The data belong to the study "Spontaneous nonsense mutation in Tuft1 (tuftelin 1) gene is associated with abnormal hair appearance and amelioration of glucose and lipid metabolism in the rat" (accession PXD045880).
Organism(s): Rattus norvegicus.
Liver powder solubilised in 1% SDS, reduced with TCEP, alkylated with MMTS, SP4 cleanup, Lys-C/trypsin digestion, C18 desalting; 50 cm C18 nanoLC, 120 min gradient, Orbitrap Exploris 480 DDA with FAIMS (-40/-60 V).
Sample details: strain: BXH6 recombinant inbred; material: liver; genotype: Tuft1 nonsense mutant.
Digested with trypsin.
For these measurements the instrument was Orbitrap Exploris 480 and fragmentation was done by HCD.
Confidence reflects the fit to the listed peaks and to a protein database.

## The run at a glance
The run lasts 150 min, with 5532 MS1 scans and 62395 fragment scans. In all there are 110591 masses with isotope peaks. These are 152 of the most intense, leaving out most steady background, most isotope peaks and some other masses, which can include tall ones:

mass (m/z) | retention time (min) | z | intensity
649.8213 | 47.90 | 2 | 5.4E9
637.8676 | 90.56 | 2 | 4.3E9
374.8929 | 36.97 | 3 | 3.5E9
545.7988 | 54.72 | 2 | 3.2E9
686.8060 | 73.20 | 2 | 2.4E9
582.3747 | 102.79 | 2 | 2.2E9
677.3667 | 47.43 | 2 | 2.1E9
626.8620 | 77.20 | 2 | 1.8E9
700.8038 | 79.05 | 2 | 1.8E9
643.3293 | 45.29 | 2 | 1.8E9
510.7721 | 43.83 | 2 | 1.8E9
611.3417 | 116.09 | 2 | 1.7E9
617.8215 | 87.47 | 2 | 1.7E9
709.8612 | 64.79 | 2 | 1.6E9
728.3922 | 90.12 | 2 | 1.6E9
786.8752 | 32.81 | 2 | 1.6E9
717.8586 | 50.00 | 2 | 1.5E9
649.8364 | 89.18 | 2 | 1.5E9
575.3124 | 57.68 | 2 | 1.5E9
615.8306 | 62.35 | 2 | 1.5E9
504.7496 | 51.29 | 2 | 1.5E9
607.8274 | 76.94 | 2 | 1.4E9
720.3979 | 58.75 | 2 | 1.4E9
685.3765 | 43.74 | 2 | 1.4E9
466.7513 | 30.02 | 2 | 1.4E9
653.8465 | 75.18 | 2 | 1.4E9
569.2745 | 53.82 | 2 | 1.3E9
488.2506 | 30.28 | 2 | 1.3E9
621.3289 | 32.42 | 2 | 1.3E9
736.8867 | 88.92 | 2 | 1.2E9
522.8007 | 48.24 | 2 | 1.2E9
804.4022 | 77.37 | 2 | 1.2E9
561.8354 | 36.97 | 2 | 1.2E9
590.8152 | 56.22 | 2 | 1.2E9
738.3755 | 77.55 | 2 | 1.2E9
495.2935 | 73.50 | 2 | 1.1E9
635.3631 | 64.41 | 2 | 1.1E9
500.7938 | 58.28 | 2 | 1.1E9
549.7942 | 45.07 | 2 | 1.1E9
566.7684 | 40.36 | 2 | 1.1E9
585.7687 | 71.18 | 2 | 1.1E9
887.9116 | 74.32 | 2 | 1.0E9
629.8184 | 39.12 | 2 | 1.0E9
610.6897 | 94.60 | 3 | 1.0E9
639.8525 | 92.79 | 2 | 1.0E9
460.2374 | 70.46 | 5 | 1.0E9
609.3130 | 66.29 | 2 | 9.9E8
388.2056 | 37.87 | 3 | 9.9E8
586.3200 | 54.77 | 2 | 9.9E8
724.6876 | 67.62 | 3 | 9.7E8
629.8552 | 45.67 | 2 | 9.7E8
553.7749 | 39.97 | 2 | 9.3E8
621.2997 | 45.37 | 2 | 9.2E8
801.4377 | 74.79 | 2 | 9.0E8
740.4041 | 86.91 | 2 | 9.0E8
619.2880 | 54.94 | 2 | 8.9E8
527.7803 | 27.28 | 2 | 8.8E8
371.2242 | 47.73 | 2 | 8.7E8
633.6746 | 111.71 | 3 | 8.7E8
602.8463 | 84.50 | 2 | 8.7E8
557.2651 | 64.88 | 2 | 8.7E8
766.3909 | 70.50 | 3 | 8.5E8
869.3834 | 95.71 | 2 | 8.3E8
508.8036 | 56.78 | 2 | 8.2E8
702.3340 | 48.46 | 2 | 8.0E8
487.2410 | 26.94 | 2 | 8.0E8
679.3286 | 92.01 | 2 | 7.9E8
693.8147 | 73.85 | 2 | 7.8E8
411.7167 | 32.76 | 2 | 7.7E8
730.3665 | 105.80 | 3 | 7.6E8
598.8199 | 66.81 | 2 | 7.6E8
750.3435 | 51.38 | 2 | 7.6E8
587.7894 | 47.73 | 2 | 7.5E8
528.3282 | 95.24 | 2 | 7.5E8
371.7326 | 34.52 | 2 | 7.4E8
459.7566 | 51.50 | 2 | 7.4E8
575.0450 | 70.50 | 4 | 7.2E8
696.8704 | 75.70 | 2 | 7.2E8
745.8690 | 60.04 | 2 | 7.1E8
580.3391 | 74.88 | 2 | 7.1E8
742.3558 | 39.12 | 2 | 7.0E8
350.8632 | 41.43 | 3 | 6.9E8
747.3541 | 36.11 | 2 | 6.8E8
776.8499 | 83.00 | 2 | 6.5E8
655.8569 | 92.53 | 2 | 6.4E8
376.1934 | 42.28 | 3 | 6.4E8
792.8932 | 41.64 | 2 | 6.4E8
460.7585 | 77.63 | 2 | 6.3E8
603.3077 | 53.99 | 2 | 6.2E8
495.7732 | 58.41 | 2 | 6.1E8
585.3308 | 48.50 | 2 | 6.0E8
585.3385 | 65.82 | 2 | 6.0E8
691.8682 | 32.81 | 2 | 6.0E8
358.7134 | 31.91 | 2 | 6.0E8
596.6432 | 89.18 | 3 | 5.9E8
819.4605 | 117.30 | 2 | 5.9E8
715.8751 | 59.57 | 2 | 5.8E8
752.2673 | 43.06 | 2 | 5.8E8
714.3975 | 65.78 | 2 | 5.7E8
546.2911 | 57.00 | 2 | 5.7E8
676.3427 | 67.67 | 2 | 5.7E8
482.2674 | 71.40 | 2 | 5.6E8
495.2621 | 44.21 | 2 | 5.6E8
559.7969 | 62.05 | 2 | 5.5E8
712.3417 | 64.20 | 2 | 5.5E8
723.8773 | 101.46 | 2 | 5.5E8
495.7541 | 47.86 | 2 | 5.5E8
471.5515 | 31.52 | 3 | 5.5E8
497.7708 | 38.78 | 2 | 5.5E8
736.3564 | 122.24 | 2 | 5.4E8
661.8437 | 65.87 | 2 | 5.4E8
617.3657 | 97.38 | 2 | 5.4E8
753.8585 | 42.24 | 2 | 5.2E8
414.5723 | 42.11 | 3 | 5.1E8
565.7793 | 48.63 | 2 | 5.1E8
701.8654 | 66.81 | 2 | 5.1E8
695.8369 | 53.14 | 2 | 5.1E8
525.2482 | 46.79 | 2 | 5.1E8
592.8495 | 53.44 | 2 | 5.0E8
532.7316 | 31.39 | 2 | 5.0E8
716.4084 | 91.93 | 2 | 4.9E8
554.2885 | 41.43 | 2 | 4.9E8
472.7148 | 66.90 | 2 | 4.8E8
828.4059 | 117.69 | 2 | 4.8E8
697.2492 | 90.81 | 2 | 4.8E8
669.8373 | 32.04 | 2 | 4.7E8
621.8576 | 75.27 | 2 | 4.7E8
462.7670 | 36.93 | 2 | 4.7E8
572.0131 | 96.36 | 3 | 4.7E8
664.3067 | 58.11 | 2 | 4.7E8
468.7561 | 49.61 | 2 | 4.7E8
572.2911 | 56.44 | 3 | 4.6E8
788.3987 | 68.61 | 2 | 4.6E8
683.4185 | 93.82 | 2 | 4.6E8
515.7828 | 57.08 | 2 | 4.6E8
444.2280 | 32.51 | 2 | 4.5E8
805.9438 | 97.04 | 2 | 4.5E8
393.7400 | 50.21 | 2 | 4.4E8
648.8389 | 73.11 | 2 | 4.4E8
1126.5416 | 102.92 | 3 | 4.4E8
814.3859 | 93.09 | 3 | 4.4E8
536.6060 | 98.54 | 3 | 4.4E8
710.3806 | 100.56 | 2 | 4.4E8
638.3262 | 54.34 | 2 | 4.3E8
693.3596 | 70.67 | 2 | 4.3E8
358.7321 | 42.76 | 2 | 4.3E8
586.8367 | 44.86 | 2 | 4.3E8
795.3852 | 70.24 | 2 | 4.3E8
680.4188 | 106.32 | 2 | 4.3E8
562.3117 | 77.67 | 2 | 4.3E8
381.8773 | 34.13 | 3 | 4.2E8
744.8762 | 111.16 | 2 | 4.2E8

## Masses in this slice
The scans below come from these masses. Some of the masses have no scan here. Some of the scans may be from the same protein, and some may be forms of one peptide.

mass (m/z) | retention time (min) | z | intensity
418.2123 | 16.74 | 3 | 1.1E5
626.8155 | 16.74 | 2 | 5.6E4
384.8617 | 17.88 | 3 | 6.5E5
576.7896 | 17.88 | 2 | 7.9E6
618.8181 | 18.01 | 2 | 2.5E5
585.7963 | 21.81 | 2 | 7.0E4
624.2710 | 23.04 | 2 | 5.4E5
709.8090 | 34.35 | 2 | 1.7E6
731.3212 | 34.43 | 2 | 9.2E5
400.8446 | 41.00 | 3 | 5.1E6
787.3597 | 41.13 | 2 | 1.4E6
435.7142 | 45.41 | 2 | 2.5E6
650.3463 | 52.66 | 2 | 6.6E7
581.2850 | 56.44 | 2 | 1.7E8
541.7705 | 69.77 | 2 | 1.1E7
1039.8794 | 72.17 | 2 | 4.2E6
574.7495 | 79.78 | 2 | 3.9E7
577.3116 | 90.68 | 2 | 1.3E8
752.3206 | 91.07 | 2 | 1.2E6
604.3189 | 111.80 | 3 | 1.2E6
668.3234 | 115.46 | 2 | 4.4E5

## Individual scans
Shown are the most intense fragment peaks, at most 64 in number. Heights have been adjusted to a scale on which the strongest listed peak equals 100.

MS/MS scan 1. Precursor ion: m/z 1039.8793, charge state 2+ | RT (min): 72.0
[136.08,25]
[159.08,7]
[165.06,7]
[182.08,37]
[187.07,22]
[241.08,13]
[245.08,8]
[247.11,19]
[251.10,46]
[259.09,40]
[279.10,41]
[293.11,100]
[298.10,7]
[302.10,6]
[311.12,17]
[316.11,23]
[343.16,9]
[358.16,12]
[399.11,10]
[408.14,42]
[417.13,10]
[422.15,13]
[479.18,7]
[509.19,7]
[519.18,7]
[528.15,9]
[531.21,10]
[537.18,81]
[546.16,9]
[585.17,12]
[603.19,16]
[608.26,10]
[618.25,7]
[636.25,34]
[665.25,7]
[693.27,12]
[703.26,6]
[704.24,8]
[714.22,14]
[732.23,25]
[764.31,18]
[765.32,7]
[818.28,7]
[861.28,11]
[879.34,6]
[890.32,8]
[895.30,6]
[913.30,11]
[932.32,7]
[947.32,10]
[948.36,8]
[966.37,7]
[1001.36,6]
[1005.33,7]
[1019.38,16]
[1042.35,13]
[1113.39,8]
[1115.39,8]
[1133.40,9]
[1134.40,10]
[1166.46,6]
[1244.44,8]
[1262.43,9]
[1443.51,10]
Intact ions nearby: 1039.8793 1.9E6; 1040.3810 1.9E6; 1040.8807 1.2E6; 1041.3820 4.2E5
Ion assignments: 182.08 y1 +Y, 311.12 y2 +E, 913.30 y8, 1042.35 y9 +E, 1113.39 y10 +A, 1443.51 y14, 279.10 b2 +DY, 408.14 b3 +E, 537.18 b4 +E, 636.25 b5 +V, 693.27 b6 +G, 764.31 b7 +A, 879.34 b8 +D, 966.37 b9 +S, 1166.46 b11 +AE, 293.11 y2-H2O, 422.15 y3-H2O, 479.18 y4-H2O, 895.30 y8-H2O, 519.18 b4-H2O, 618.25 b5-H2O, 948.36 b9-H2O, 251.10 a2, 509.19 a4, 608.26 a5, 159.08 internal SA, 187.07 internal AD, 241.08 internal EE-H2O, 245.08 internal DE, 259.09 internal EE, 298.10 internal EGE-H2O, 302.10 internal EGD, 316.11 internal EGE, 343.16 internal VGAD, 358.16 internal EEV, 417.13 internal EGDD, 136.08 imm Y
Proposed sequence: DYEEVGADSAEGDDEGEEY (high, 99%)

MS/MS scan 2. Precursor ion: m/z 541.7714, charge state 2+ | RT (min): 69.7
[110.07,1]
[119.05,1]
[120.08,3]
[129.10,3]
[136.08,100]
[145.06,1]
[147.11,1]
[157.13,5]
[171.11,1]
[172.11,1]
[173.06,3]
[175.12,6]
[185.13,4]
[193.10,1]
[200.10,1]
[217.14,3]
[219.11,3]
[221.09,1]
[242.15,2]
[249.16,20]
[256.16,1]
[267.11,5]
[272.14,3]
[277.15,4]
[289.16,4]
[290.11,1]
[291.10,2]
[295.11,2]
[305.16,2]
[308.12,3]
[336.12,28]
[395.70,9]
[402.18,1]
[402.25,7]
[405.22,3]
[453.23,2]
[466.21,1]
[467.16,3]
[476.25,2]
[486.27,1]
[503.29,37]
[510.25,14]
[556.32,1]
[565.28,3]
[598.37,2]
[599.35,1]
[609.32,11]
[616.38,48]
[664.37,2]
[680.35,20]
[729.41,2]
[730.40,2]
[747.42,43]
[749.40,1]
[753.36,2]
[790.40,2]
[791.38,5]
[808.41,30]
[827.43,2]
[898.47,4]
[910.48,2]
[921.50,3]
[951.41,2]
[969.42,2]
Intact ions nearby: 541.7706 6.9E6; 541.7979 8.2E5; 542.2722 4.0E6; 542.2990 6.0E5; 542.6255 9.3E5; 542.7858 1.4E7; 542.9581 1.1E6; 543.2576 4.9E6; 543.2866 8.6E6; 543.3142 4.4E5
Ion assignments: 175.12 y1 +R, 289.16 y2 +N, 402.25 y3 +L, 503.29 y4 +T, 616.38 y5 +L, 747.42 y6 +M, 910.48 y7 +Y, 173.06 b2 +DG, 336.12 b3 +Y, 467.16 b4 +M, 272.14 y2-NH3, 486.27 y4-NH3, 598.37 y5-H2O, 599.35 y5-NH3, 145.06 a2, 308.12 a3, 193.10 internal GY-CO, 221.09 internal GY, 267.11 internal YM-CO, 295.11 internal YM, 136.08 imm Y
Proposed sequence: DGYMLTLNR (high, 99%)
Probably mixed in: ALAYFEQLK (2+, m/z 541.80): 147.11 y1, 185.13 b2, 256.16 b3, 664.37 y5, 827.43 y6, 898.47 y7

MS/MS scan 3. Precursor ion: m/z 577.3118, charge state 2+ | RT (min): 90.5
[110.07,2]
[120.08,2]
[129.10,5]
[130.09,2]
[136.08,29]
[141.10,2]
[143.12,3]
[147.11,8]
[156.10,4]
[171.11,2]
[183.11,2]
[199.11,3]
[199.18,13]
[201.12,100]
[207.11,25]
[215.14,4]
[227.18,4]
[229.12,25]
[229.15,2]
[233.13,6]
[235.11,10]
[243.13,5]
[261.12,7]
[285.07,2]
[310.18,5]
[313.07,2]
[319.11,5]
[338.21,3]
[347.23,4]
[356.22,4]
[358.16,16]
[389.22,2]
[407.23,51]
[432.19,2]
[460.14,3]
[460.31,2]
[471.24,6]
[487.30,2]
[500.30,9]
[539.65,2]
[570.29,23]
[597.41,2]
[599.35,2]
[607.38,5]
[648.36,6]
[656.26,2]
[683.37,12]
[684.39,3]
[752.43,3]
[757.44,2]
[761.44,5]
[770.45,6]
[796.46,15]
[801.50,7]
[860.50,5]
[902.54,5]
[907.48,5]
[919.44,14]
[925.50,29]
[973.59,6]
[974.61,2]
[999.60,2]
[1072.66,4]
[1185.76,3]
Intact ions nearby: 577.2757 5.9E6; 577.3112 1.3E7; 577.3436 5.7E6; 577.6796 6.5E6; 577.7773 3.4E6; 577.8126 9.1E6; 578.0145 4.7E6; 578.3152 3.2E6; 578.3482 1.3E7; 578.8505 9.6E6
Ion assignments: 147.11 y1 +K, 310.18 y2 +Y, 407.23 y3 +P, 570.29 y4 +Y, 683.37 y5 +L, 796.46 y6 +L, 925.50 y7 +E, 229.12 b2 +DI, 358.16 b3 +E, 471.24 b4 +L, 129.10 y1-H2O, 130.09 y1-NH3, 389.22 y3-H2O, 907.48 y7-H2O, 201.12 a2, 215.14 internal IE-CO, 233.13 internal YP-CO, 243.13 internal IE, 261.12 internal YP, 338.21 internal IEL-H2O, 356.22 internal IEL, 136.08 imm Y
Proposed sequence: DIELLYPYK (high, 99%)
Probably mixed in: LLGNM(ox)IVIVLGHHLGK (3+, m/z 577.34): 227.18 b2, 648.36 y6, 761.44 y7, 860.50 y8, 973.59 y9, 1072.66 y10

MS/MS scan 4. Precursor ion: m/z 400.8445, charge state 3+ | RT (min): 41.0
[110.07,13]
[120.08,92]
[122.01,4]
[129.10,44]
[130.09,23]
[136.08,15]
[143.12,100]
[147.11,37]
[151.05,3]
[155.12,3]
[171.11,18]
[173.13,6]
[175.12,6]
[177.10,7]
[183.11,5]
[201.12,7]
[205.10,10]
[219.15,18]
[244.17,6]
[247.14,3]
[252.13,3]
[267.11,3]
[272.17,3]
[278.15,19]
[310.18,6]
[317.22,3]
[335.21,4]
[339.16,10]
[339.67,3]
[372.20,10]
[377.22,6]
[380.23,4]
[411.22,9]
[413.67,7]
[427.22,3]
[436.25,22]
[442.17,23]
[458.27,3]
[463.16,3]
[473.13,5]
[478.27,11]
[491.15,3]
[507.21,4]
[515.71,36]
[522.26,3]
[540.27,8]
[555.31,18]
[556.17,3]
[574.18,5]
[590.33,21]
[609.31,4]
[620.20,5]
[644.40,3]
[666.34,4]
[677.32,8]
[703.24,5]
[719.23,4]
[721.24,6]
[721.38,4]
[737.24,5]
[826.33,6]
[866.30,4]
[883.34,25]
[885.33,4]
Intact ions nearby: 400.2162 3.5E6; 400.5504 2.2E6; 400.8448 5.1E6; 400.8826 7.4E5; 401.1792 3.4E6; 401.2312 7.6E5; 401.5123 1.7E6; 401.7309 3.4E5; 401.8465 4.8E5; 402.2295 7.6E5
Ion assignments: 147.11 y1 +K, 310.18 y2 +Y, 411.22 y3 +T, 540.27 y4 +E, 677.32 y5 +H, 339.16 y5^2+, 826.33 y6 +C(mmts), 413.67 y6^2+, 883.34 y7 +G, 442.17 y7^2+, 515.71 y8^2+ +F, 171.11 b2 +AV, 129.10 y1-H2O, 130.09 y1-NH3, 522.26 y4-H2O, 143.12 a2, 177.10 internal FG-CO, 205.10 internal FG, 219.15 internal VF-CO, 247.14 internal VF, 267.11 internal HE, 473.13 internal GC(mmts)HE, 110.07 imm H, 120.08 imm F, 136.08 imm Y
Proposed sequence: AVFGC(mmts)HETYK (high, 99%)

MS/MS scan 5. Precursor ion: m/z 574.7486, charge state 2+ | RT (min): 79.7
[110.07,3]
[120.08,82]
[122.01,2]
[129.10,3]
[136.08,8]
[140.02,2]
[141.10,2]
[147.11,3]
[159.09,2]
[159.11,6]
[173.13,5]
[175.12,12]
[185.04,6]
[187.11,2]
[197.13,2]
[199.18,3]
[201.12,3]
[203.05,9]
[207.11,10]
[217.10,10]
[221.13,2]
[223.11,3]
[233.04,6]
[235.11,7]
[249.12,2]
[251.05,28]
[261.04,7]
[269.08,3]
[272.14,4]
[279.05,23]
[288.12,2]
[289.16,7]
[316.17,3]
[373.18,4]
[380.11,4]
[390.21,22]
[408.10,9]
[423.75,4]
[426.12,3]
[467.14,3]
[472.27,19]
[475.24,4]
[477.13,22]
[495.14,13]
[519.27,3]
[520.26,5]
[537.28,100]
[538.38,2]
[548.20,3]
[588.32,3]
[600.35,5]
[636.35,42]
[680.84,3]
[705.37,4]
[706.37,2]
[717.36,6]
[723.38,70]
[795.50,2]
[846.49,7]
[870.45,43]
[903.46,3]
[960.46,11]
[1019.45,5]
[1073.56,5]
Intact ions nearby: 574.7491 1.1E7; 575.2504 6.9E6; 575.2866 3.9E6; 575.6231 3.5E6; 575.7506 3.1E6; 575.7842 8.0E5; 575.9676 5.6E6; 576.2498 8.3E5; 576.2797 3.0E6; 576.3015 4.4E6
Ion assignments: 175.12 y1 +R, 289.16 y2 +N, 390.21 y3 +T, 537.28 y4 +F, 636.35 y5 +V, 723.38 y6 +S, 870.45 y7 +F, 1019.45 y8 +C(mmts), 279.05 b2 +EC(mmts), 426.12 b3 +F, 272.14 y2-NH3, 373.18 y3-NH3, 519.27 y4-H2O, 520.26 y4-NH3, 705.37 y6-H2O, 261.04 b2-H2O, 408.10 b3-H2O, 495.14 b4-H2O, 251.05 a2, 159.11 internal SV-CO, 187.11 internal SV, 207.11 internal FS-CO, 217.10 internal FS-H2O, 221.13 internal FT-CO, 235.11 internal FS, 249.12 internal FT, 120.08 imm F
Proposed sequence: EC(mmts)FSVFTNR (high, 99%)

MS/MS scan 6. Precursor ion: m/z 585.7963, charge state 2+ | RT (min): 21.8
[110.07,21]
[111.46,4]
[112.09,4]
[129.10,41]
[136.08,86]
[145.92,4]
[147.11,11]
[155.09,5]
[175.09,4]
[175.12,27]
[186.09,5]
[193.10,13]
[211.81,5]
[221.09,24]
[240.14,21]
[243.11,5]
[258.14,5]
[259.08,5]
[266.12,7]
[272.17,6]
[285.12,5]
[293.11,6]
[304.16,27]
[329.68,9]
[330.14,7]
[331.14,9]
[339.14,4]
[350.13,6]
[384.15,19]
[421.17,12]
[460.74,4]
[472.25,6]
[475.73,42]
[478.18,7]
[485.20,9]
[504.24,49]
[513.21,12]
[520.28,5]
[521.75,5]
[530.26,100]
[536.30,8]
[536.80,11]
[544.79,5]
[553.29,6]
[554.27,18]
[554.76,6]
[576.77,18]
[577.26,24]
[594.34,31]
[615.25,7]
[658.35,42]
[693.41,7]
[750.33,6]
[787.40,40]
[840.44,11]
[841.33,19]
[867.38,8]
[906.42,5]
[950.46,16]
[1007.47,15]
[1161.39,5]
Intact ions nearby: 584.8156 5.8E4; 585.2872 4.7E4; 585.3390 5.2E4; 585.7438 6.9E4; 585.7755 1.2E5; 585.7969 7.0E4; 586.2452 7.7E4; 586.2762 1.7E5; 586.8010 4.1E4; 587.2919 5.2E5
Ion assignments: 147.11 y1 +K, 594.34 y5, 693.41 y6 +V, 840.44 y7 +M(ox), 520.28 y9^2+ +AQ, 331.14 b3 +MAQ, 478.18 b4 +M(ox), 577.26 b5 +V, 129.10 y1-H2O, 175.09 a2, 110.07 imm H
Proposed sequence: MAQM(ox)VPNHVK (fairly high, 90%)
Probably mixed in: YGYEKPEER (2+, m/z 585.77): 175.12 y1, 221.09 b2, 304.16 y2, 384.15 b3, 530.26 y4, 658.35 y5, 787.40 y6, 867.38 b7, 950.46 y7

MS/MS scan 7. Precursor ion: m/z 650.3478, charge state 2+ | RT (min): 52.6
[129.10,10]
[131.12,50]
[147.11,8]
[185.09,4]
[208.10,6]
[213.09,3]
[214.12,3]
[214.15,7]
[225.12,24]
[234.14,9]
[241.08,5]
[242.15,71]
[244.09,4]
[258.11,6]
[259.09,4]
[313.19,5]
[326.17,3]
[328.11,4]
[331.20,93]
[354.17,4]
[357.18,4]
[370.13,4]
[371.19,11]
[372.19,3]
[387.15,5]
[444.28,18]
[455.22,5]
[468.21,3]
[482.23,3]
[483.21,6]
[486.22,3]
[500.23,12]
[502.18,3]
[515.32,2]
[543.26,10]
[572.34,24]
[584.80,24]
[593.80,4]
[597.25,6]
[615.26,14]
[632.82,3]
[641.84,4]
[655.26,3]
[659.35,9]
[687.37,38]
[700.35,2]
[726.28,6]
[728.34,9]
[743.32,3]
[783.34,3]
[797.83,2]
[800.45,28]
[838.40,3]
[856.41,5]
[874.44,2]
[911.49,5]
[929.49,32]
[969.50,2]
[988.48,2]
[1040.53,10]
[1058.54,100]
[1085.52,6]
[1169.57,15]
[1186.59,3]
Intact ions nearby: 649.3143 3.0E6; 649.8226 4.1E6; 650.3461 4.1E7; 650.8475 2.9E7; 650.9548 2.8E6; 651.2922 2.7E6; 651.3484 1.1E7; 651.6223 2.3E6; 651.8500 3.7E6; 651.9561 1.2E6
Ion assignments: 147.11 y1 +K, 234.14 y2 +S, 331.20 y3 +P, 444.28 y4 +L, 515.32 y5 +A, 572.34 y6 +G, 687.37 y7 +D, 800.45 y8 +I, 929.49 y9 +E, 1058.54 y10 +E, 1186.59 y11 +Q, 593.80 y11^2+, 242.15 b2 +LQ, 371.19 b3 +E, 500.23 b4 +E, 728.34 b6 +ID, 856.41 b8 +GA, 129.10 y1-H2O, 313.19 y3-H2O, 911.49 y9-H2O, 1040.53 y10-H2O, 1169.57 y11-NH3, 584.80 y11-H2O^2+, 225.12 b2-NH3, 354.17 b3-NH3, 482.23 b4-H2O, 483.21 b4-NH3, 838.40 b8-H2O, 214.15 a2, 700.35 a6, 185.09 internal PS, 241.08 internal EE-H2O, 244.09 internal DGA, 258.11 internal QE, 259.09 internal EE, 357.18 internal IDGA, 387.15 internal QEE
Proposed sequence: LQEEIDGALPSK (high, 99%)

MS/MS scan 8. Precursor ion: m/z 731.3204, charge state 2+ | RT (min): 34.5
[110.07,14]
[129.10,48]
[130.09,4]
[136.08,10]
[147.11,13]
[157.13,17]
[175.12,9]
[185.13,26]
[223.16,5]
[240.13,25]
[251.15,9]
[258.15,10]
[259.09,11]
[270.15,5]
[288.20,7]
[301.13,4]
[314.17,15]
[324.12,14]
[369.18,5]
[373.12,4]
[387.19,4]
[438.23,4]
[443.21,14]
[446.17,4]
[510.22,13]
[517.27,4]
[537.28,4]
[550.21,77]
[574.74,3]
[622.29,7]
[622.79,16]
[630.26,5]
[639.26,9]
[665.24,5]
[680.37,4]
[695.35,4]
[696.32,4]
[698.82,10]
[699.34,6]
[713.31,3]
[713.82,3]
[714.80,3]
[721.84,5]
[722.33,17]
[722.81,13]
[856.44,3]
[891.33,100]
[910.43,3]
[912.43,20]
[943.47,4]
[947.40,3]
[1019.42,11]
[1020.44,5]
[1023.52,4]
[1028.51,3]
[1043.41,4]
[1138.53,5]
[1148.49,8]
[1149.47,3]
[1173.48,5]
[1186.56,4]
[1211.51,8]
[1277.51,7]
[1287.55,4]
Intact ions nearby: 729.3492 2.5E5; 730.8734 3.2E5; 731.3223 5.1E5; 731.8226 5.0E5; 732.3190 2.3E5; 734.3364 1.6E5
Ion assignments: 175.12 y1 +R, 324.12 y2 +C(mmts), 550.21 y4 +PE, 665.24 y5 +D, 891.33 y7 +PE, 446.17 y7^2+, 1019.42 y8 +K, 510.22 y8^2+, 1148.49 y9 +E, 574.74 y9^2+, 1277.51 y10 +E, 639.26 y10^2+, 185.13 b2 +AL, 314.17 b3 +E, 443.21 b4 +E, 912.43 b8, 1138.53 b10 +PE, 630.26 y10-H2O^2+, 157.13 a2, 722.33 p-H2O^2+, 722.81 p-NH3^2+, 240.13 internal EK-H2O, 258.15 internal EK, 259.09 internal EE, 369.18 internal EEK-H2O, 387.19 internal EEK
Proposed sequence: ALEEKPEDPEC(mmts)R (high, 99%)

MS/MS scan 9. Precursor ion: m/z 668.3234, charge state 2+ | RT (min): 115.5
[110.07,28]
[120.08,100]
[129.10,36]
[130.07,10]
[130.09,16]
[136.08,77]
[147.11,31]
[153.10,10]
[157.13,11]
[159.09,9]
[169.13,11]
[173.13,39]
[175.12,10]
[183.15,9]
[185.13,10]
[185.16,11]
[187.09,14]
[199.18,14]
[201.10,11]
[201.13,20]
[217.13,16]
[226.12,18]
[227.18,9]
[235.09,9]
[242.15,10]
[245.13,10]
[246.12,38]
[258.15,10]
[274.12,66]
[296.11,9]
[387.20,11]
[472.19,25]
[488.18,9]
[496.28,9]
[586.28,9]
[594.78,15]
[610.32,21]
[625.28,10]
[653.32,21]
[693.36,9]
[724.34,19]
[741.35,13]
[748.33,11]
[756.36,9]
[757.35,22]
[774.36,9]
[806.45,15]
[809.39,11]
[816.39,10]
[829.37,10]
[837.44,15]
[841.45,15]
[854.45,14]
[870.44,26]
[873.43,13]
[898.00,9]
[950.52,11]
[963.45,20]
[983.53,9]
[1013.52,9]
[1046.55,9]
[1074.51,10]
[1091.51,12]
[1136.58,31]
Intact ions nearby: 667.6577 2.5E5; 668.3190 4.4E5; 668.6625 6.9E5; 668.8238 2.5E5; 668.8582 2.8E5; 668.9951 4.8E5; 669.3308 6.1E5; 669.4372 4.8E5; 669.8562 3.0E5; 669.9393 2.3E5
Ion assignments: 147.11 y1 +K, 296.11 y2 +C(mmts), 653.32 y5 +PFL, 816.39 y6 +Y, 963.45 y7 +F, 1091.51 y8 +Q, 594.78 y9^2+ +P, 245.13 b2 +FP, 129.10 y1-H2O, 130.09 y1-NH3, 586.28 y9-NH3^2+, 217.13 a2, 120.08 imm F, 136.08 imm Y
Proposed sequence: FPQFYPFLC(mmts)K (fairly high, 90%)
Probably mixed in: SWLPMGADYIIM(ox)NYSVK (3+, m/z 668.66): 274.12 b2, 387.20 b3, 496.28 y4, 610.32 y5, 757.35 y6, 870.44 y7, 983.53 y8

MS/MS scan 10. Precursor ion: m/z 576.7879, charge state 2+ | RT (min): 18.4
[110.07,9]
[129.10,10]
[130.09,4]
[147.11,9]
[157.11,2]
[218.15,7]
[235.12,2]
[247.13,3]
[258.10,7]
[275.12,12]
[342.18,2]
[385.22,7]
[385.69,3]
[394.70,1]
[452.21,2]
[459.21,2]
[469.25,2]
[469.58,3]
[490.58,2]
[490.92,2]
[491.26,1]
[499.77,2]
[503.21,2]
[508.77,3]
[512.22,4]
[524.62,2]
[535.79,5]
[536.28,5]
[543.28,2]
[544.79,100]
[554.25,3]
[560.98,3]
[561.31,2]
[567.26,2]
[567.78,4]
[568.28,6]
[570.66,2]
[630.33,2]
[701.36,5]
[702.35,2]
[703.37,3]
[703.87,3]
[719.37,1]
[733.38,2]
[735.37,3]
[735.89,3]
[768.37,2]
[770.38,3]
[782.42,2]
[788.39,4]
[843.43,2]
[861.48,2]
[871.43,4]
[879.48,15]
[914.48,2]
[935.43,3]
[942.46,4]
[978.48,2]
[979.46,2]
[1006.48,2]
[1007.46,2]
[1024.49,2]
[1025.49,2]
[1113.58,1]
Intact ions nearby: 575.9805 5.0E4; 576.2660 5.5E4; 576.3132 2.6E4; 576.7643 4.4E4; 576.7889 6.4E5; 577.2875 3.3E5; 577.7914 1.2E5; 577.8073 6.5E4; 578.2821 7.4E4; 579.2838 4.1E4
Ion assignments: 147.11 y1 +K, 218.15 y2 +A, 452.21 y4 +SM(ox), 768.37 y8, 385.22 b3 +RLD, 543.28 b5 +SA, 630.33 b6 +S, 701.36 b7 +A, 788.39 b8 +S, 394.70 b8^2+, 935.43 b9 +M(ox), 1006.48 b10 +A, 129.10 y1-H2O, 130.09 y1-NH3, 342.18 b7-H2O^2+, 770.38 b8-H2O, 385.69 b8-H2O^2+, 871.43 b9-CH4SO, 459.21 b9-H2O^2+, 942.46 b10-CH4SO, 544.79 p-CH4SO^2+, 567.78 p-H2O^2+, 568.28 p-NH3^2+
Proposed sequence: RLDSASASM(ox)AK (high, 99%)

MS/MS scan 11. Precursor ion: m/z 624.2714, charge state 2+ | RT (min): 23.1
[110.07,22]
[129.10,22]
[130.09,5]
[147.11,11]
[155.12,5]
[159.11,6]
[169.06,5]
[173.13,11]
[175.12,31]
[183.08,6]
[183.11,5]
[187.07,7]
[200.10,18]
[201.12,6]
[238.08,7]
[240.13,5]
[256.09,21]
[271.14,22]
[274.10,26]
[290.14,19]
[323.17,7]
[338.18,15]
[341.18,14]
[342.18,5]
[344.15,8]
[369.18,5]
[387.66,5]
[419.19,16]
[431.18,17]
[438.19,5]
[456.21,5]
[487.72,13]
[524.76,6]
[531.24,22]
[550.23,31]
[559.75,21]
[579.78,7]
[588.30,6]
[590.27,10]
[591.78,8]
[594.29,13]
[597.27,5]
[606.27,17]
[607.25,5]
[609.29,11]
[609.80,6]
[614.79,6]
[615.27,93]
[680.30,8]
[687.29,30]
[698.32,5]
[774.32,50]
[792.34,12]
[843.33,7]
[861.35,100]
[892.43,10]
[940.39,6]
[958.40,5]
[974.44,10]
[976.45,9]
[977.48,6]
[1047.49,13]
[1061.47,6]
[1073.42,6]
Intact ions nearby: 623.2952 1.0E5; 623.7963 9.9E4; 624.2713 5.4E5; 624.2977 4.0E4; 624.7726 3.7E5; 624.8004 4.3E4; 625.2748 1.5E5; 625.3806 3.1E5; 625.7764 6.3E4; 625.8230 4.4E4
Ion assignments: 175.12 y1 +R, 290.14 y2 +D, 419.19 y3 +E, 550.23 y4 +M, 687.29 y5 +H, 344.15 y5^2+, 774.32 y6 +S, 387.66 y6^2+, 861.35 y7 +S, 431.18 y7^2+, 974.44 y8 +I, 487.72 y8^2+, 1061.47 y9 +S, 531.24 y9^2+, 559.75 y10^2+ +G, 187.07 b2 +EG, 274.10 b3 +S, 698.32 b7, 958.40 b9 +ME, 1073.42 b10 +D, 169.06 b2-H2O, 256.09 b3-H2O, 369.18 b4-H2O, 456.21 b5-H2O, 680.30 b7-H2O, 940.39 b9-H2O, 615.27 p-H2O^2+, 173.13 internal SI-CO, 183.11 internal SI-H2O, 201.12 internal SI, 110.07 imm H
Proposed sequence: EGSISSHMEDR (high, 99%)

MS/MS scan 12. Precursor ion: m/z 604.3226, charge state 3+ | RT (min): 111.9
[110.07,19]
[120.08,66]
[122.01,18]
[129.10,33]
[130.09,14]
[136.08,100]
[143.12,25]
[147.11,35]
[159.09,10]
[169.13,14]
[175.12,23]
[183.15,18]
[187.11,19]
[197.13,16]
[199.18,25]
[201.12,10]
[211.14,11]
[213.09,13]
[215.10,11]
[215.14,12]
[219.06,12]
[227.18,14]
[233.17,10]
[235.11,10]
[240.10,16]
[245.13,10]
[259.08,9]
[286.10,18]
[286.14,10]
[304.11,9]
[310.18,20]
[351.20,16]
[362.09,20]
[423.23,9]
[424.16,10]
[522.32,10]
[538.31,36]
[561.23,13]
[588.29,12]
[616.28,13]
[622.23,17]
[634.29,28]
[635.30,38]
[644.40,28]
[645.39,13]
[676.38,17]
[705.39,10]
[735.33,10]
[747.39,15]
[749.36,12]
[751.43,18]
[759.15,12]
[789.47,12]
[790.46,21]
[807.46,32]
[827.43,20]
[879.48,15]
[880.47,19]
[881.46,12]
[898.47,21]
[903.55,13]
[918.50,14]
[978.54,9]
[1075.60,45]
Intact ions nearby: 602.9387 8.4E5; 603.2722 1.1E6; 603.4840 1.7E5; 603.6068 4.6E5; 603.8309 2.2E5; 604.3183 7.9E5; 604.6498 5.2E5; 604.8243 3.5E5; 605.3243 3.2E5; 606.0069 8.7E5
Ion assignments: 147.11 y1 +K, 644.40 y6, 807.46 y7 +Y, 424.16 b3 +EM(ox)F, 634.29 b5 +PI, 129.10 y1-H2O, 130.09 y1-NH3, 213.09 b2-CH4SO, 259.08 b2-H2O, 616.28 b5-H2O, 286.14 internal GDI, 120.08 imm F, 136.08 imm Y
Proposed sequence: EM(ox)FPIIEQYGDILVK (fairly high, 90%)

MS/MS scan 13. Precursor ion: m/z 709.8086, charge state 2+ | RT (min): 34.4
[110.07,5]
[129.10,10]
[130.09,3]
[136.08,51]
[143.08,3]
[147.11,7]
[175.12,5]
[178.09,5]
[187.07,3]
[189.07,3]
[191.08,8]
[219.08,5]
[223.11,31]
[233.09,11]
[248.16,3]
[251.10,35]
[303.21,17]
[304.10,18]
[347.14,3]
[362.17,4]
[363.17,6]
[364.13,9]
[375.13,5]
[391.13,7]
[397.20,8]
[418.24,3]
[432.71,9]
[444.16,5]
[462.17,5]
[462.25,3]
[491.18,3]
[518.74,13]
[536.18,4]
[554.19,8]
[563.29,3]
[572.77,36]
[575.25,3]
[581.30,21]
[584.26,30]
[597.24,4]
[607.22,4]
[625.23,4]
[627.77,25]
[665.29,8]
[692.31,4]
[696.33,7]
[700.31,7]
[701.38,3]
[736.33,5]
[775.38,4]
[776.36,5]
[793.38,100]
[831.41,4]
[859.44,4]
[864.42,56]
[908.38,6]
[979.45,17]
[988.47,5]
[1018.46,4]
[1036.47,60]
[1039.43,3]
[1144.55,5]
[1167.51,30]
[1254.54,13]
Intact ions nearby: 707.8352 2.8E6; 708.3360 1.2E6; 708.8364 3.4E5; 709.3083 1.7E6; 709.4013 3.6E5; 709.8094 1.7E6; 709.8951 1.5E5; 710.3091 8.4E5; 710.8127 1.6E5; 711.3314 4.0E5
Ion assignments: 175.12 y1 +R, 859.44 y7, 988.47 y8 +E, 187.07 b2 +GE
Proposed sequence: GEDEEDNNLEVR (medium, 65%) / KYSMGDAPDYDR via the M+1 peak (very low, 10%)

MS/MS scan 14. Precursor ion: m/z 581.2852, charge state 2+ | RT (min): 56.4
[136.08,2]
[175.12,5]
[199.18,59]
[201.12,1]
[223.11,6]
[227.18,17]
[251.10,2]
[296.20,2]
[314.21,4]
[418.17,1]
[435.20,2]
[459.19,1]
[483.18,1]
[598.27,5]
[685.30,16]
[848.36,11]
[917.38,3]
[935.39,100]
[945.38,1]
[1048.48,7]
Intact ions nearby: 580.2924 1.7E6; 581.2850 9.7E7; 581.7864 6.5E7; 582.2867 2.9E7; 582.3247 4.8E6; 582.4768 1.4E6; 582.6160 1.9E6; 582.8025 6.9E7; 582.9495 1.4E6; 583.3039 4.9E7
Ion assignments: 175.12 y1 +R, 435.20 y3 +ME, 598.27 y4 +Y, 685.30 y5 +S, 848.36 y6 +Y, 935.39 y7 +S, 1048.48 y8 +I, 227.18 b2 +LI, 314.21 b3 +S, 418.17 y3-NH3, 917.38 y7-H2O, 459.19 y7-H2O^2+, 296.20 b3-H2O, 199.18 a2, 201.12 internal IS, 223.11 internal SY-CO, 251.10 internal SY, 136.08 imm Y
Proposed sequence: LISYSYMER (high, 99%)

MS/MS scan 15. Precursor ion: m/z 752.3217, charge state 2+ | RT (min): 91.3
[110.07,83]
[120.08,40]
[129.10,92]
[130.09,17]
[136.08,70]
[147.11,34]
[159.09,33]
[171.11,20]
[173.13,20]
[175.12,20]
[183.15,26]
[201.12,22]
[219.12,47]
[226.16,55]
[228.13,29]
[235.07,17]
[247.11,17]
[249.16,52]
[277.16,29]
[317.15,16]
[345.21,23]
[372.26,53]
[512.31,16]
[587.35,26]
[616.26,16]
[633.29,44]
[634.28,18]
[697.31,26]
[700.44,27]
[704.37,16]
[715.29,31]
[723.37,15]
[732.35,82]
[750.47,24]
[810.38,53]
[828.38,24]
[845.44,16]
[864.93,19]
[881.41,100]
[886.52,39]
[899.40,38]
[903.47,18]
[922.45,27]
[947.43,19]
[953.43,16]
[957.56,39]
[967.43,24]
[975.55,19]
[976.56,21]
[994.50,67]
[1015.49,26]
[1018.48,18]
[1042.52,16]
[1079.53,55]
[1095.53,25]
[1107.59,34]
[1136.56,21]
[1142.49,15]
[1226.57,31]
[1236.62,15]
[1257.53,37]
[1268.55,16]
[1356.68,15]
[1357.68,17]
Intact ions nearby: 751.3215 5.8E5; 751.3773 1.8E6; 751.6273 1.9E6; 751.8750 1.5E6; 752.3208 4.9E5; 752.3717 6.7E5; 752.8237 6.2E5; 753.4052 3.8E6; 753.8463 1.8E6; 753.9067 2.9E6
Ion assignments: 175.12 y1 +R, 715.29 y5, 828.38 y6 +I, 899.40 y7 +A, 1142.49 y9 +NE, 1257.53 y10 +D, 247.11 b2 +M(ox)V, 881.41 y7-H2O, 219.12 a2, 136.08 imm Y
Proposed sequence: M(ox)VDNEAIYDIC(mmts)R (high, 99%)

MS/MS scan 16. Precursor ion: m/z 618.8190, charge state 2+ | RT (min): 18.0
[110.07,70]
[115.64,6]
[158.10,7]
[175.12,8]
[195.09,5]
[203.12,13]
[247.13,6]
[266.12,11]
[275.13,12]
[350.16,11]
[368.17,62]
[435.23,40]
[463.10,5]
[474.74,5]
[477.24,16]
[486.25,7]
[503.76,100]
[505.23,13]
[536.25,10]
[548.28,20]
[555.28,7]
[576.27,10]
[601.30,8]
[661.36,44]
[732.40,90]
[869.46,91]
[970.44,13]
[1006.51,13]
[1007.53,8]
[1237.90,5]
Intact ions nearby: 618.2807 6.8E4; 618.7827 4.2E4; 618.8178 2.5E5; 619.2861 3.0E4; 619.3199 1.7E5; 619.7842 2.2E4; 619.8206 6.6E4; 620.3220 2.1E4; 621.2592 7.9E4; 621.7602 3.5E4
Ion assignments: 175.12 y1 +R, 548.28 y5, 661.36 y6 +L, 732.40 y7 +A, 869.46 y8 +H, 435.23 y8^2+, 1006.51 y9 +H, 503.76 y9^2+, 368.17 b3 +MVH, 505.23 b4 +H, 576.27 b5 +A, 350.16 b3-H2O, 203.12 a2, 477.24 a4, 247.13 internal HH-CO, 275.13 internal HH, 110.07 imm H
Proposed sequence: MVHHALSSAQR (high, 99%)

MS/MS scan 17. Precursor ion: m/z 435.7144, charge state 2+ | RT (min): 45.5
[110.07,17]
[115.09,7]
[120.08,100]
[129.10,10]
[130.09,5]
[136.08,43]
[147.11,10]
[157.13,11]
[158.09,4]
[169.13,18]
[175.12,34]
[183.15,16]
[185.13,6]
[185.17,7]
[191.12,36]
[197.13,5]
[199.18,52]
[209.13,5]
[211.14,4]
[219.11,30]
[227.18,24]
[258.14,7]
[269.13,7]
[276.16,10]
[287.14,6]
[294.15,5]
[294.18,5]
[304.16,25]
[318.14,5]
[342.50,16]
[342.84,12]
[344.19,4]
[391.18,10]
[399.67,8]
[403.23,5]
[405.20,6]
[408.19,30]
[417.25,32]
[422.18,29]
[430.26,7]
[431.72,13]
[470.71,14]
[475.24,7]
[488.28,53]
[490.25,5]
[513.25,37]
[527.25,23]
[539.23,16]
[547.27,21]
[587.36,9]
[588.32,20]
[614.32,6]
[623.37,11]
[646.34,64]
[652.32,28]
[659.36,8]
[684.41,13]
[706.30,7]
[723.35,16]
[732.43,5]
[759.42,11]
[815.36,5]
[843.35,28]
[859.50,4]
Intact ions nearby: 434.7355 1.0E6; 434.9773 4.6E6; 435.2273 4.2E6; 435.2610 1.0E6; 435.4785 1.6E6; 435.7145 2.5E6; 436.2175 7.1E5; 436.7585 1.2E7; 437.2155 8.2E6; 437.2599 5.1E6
Ion assignments: 147.11 y1 +K, 294.15 y2 +M(ox), 408.19 y3 +N, 539.23 y4 +M, 652.32 y5 +L, 723.35 y6 +A, 219.11 b2 +FA, 129.10 y1-H2O, 130.09 y1-NH3, 344.19 y3-CH4SO, 475.24 y4-CH4SO, 588.32 y5-CH4SO, 659.36 y6-CH4SO, 706.30 b6-H2O, 191.12 a2, 120.08 imm F
Proposed sequence: FALMNM(ox)K (high, 98%)

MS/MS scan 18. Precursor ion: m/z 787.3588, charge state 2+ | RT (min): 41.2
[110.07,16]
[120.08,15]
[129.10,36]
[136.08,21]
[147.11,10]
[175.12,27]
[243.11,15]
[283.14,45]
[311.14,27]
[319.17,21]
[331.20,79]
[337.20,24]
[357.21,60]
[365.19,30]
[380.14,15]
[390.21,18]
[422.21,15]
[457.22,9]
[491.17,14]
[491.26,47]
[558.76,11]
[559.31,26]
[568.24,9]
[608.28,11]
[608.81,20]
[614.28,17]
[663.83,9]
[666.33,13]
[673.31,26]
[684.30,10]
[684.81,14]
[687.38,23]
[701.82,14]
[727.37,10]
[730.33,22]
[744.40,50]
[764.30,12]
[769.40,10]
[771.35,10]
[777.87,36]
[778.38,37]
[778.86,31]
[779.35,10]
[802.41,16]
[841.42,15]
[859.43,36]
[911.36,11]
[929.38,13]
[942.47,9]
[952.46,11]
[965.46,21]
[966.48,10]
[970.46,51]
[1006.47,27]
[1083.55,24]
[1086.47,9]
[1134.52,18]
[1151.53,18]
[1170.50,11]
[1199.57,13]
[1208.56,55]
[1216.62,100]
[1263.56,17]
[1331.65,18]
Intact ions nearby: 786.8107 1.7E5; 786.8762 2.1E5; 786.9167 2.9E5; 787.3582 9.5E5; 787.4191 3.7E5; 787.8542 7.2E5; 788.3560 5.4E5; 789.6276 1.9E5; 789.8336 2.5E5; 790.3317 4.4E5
Ion assignments: 147.11 y1 +K, 727.37 y6, 841.42 y7 +N, 970.46 y8 +E, 1083.55 y9 +I, 491.17 b4, 129.10 y1-H2O, 110.07 imm H
Proposed sequence: VC(mmts)NQIENLNSEHK (fairly high, 90%)
Probably mixed in: FYEQM(ox)NGPVTAGSR (2+, m/z 786.86): 175.12 y1, 311.14 b2, 319.17 y3, 390.21 y4, 491.26 y5, 568.24 b4, 744.40 y8

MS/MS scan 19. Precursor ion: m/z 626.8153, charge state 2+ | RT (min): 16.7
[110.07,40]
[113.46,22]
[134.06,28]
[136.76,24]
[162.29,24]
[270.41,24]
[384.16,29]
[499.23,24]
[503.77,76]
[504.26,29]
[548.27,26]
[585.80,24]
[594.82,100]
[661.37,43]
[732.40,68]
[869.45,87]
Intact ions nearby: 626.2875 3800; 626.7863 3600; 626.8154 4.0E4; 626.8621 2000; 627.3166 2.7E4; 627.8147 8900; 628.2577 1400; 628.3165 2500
Relative to scan 16, the neutral mass is about 15.99 Da heavier. Recurring here: that scan's y5, y6, y7, y8 and y9^2+. Shifted by that mass: that scan's b3 to 384.16.
Ion assignments: 548.27 y5, 661.37 y6 +L, 732.40 y7 +A, 869.45 y8 +H, 503.77 y9^2+ +H, 384.16 b3 +M(ox)VH, 594.82 p-CH4SO^2+, 110.07 imm H
Proposed sequence: M(ox)VHHALSSAQR (high, 99%)

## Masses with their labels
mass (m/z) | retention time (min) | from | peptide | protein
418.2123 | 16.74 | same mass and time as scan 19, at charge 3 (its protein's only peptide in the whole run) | M(ox)VHHALSSAQR | Atl2 (rests on one peptide)
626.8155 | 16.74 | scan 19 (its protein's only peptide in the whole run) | M(ox)VHHALSSAQR | Atl2 (rests on one peptide)
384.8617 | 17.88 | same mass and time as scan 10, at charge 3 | RLDSASASM(ox)AK | Acadl
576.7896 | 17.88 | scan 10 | RLDSASASM(ox)AK | Acadl
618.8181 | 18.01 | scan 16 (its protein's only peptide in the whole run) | MVHHALSSAQR | Atl2 (rests on one peptide)
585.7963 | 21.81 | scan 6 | MAQM(ox)VPNHVK | Ephx1
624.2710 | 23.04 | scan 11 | EGSISSHMEDR | Ifit3
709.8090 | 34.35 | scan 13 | GEDEEDNNLEVR (uncertain) | Rpn1, if the peptide is right
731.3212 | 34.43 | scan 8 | ALEEKPEDPEC(mmts)R | Ifit3
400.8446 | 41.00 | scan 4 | AVFGC(mmts)HETYK | Apoh
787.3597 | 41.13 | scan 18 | VC(mmts)NQIENLNSEHK | Ifit3
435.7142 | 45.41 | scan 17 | FALMNM(ox)K | Cyp3a2 (or a close relative)
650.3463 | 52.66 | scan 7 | LQEEIDGALPSK | Cyp3a2
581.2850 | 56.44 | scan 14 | LISYSYMER | Ephx1
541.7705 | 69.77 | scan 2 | DGYMLTLNR | Fetub
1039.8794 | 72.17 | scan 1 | DYEEVGADSAEGDDEGEEY | Tuba1c
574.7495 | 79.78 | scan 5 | EC(mmts)FSVFTNR | Cyp3a2 (or a close relative)
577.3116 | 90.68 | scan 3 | DIELLYPYK | Ephx1
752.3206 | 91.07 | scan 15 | M(ox)VDNEAIYDIC(mmts)R | Tuba1c (or a close relative)
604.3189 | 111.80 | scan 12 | EM(ox)FPIIEQYGDILVK | Cyp3a2 (or a close relative)
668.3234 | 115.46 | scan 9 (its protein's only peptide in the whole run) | FPQFYPFLC(mmts)K | St3gal6 (rests on one peptide)

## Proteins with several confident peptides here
- Scans 1 and 15: 2 peptides of Tubulin alpha-1C chain (Tuba1c, Q6AYZ1). These scans cover residues 203-214 and 431-449 of its 449 residues. 1 of the peptides could also come from a close relative.
- Scans 3, 6 and 14: 3 peptides of Epoxide hydrolase 1 (Ephx1, P07687). These scans cover residues 235-244, 278-286 and 420-428 of its 455 residues.
- Scans 5, 7, 12 and 17: 4 peptides of Cytochrome P450 3A2 (Cyp3a2, P05183). These scans cover residues 97-105, 144-158, 332-343 and 448-454 of its 504 residues. 3 of the peptides could also come from a close relative.
- Scans 8, 11 and 18: 3 peptides of Interferon-induced protein with tetratricopeptide repeats 3 (Ifit3, A0ABK0M1M6). These scans cover residues 81-104 and 216-227 of its 465 residues.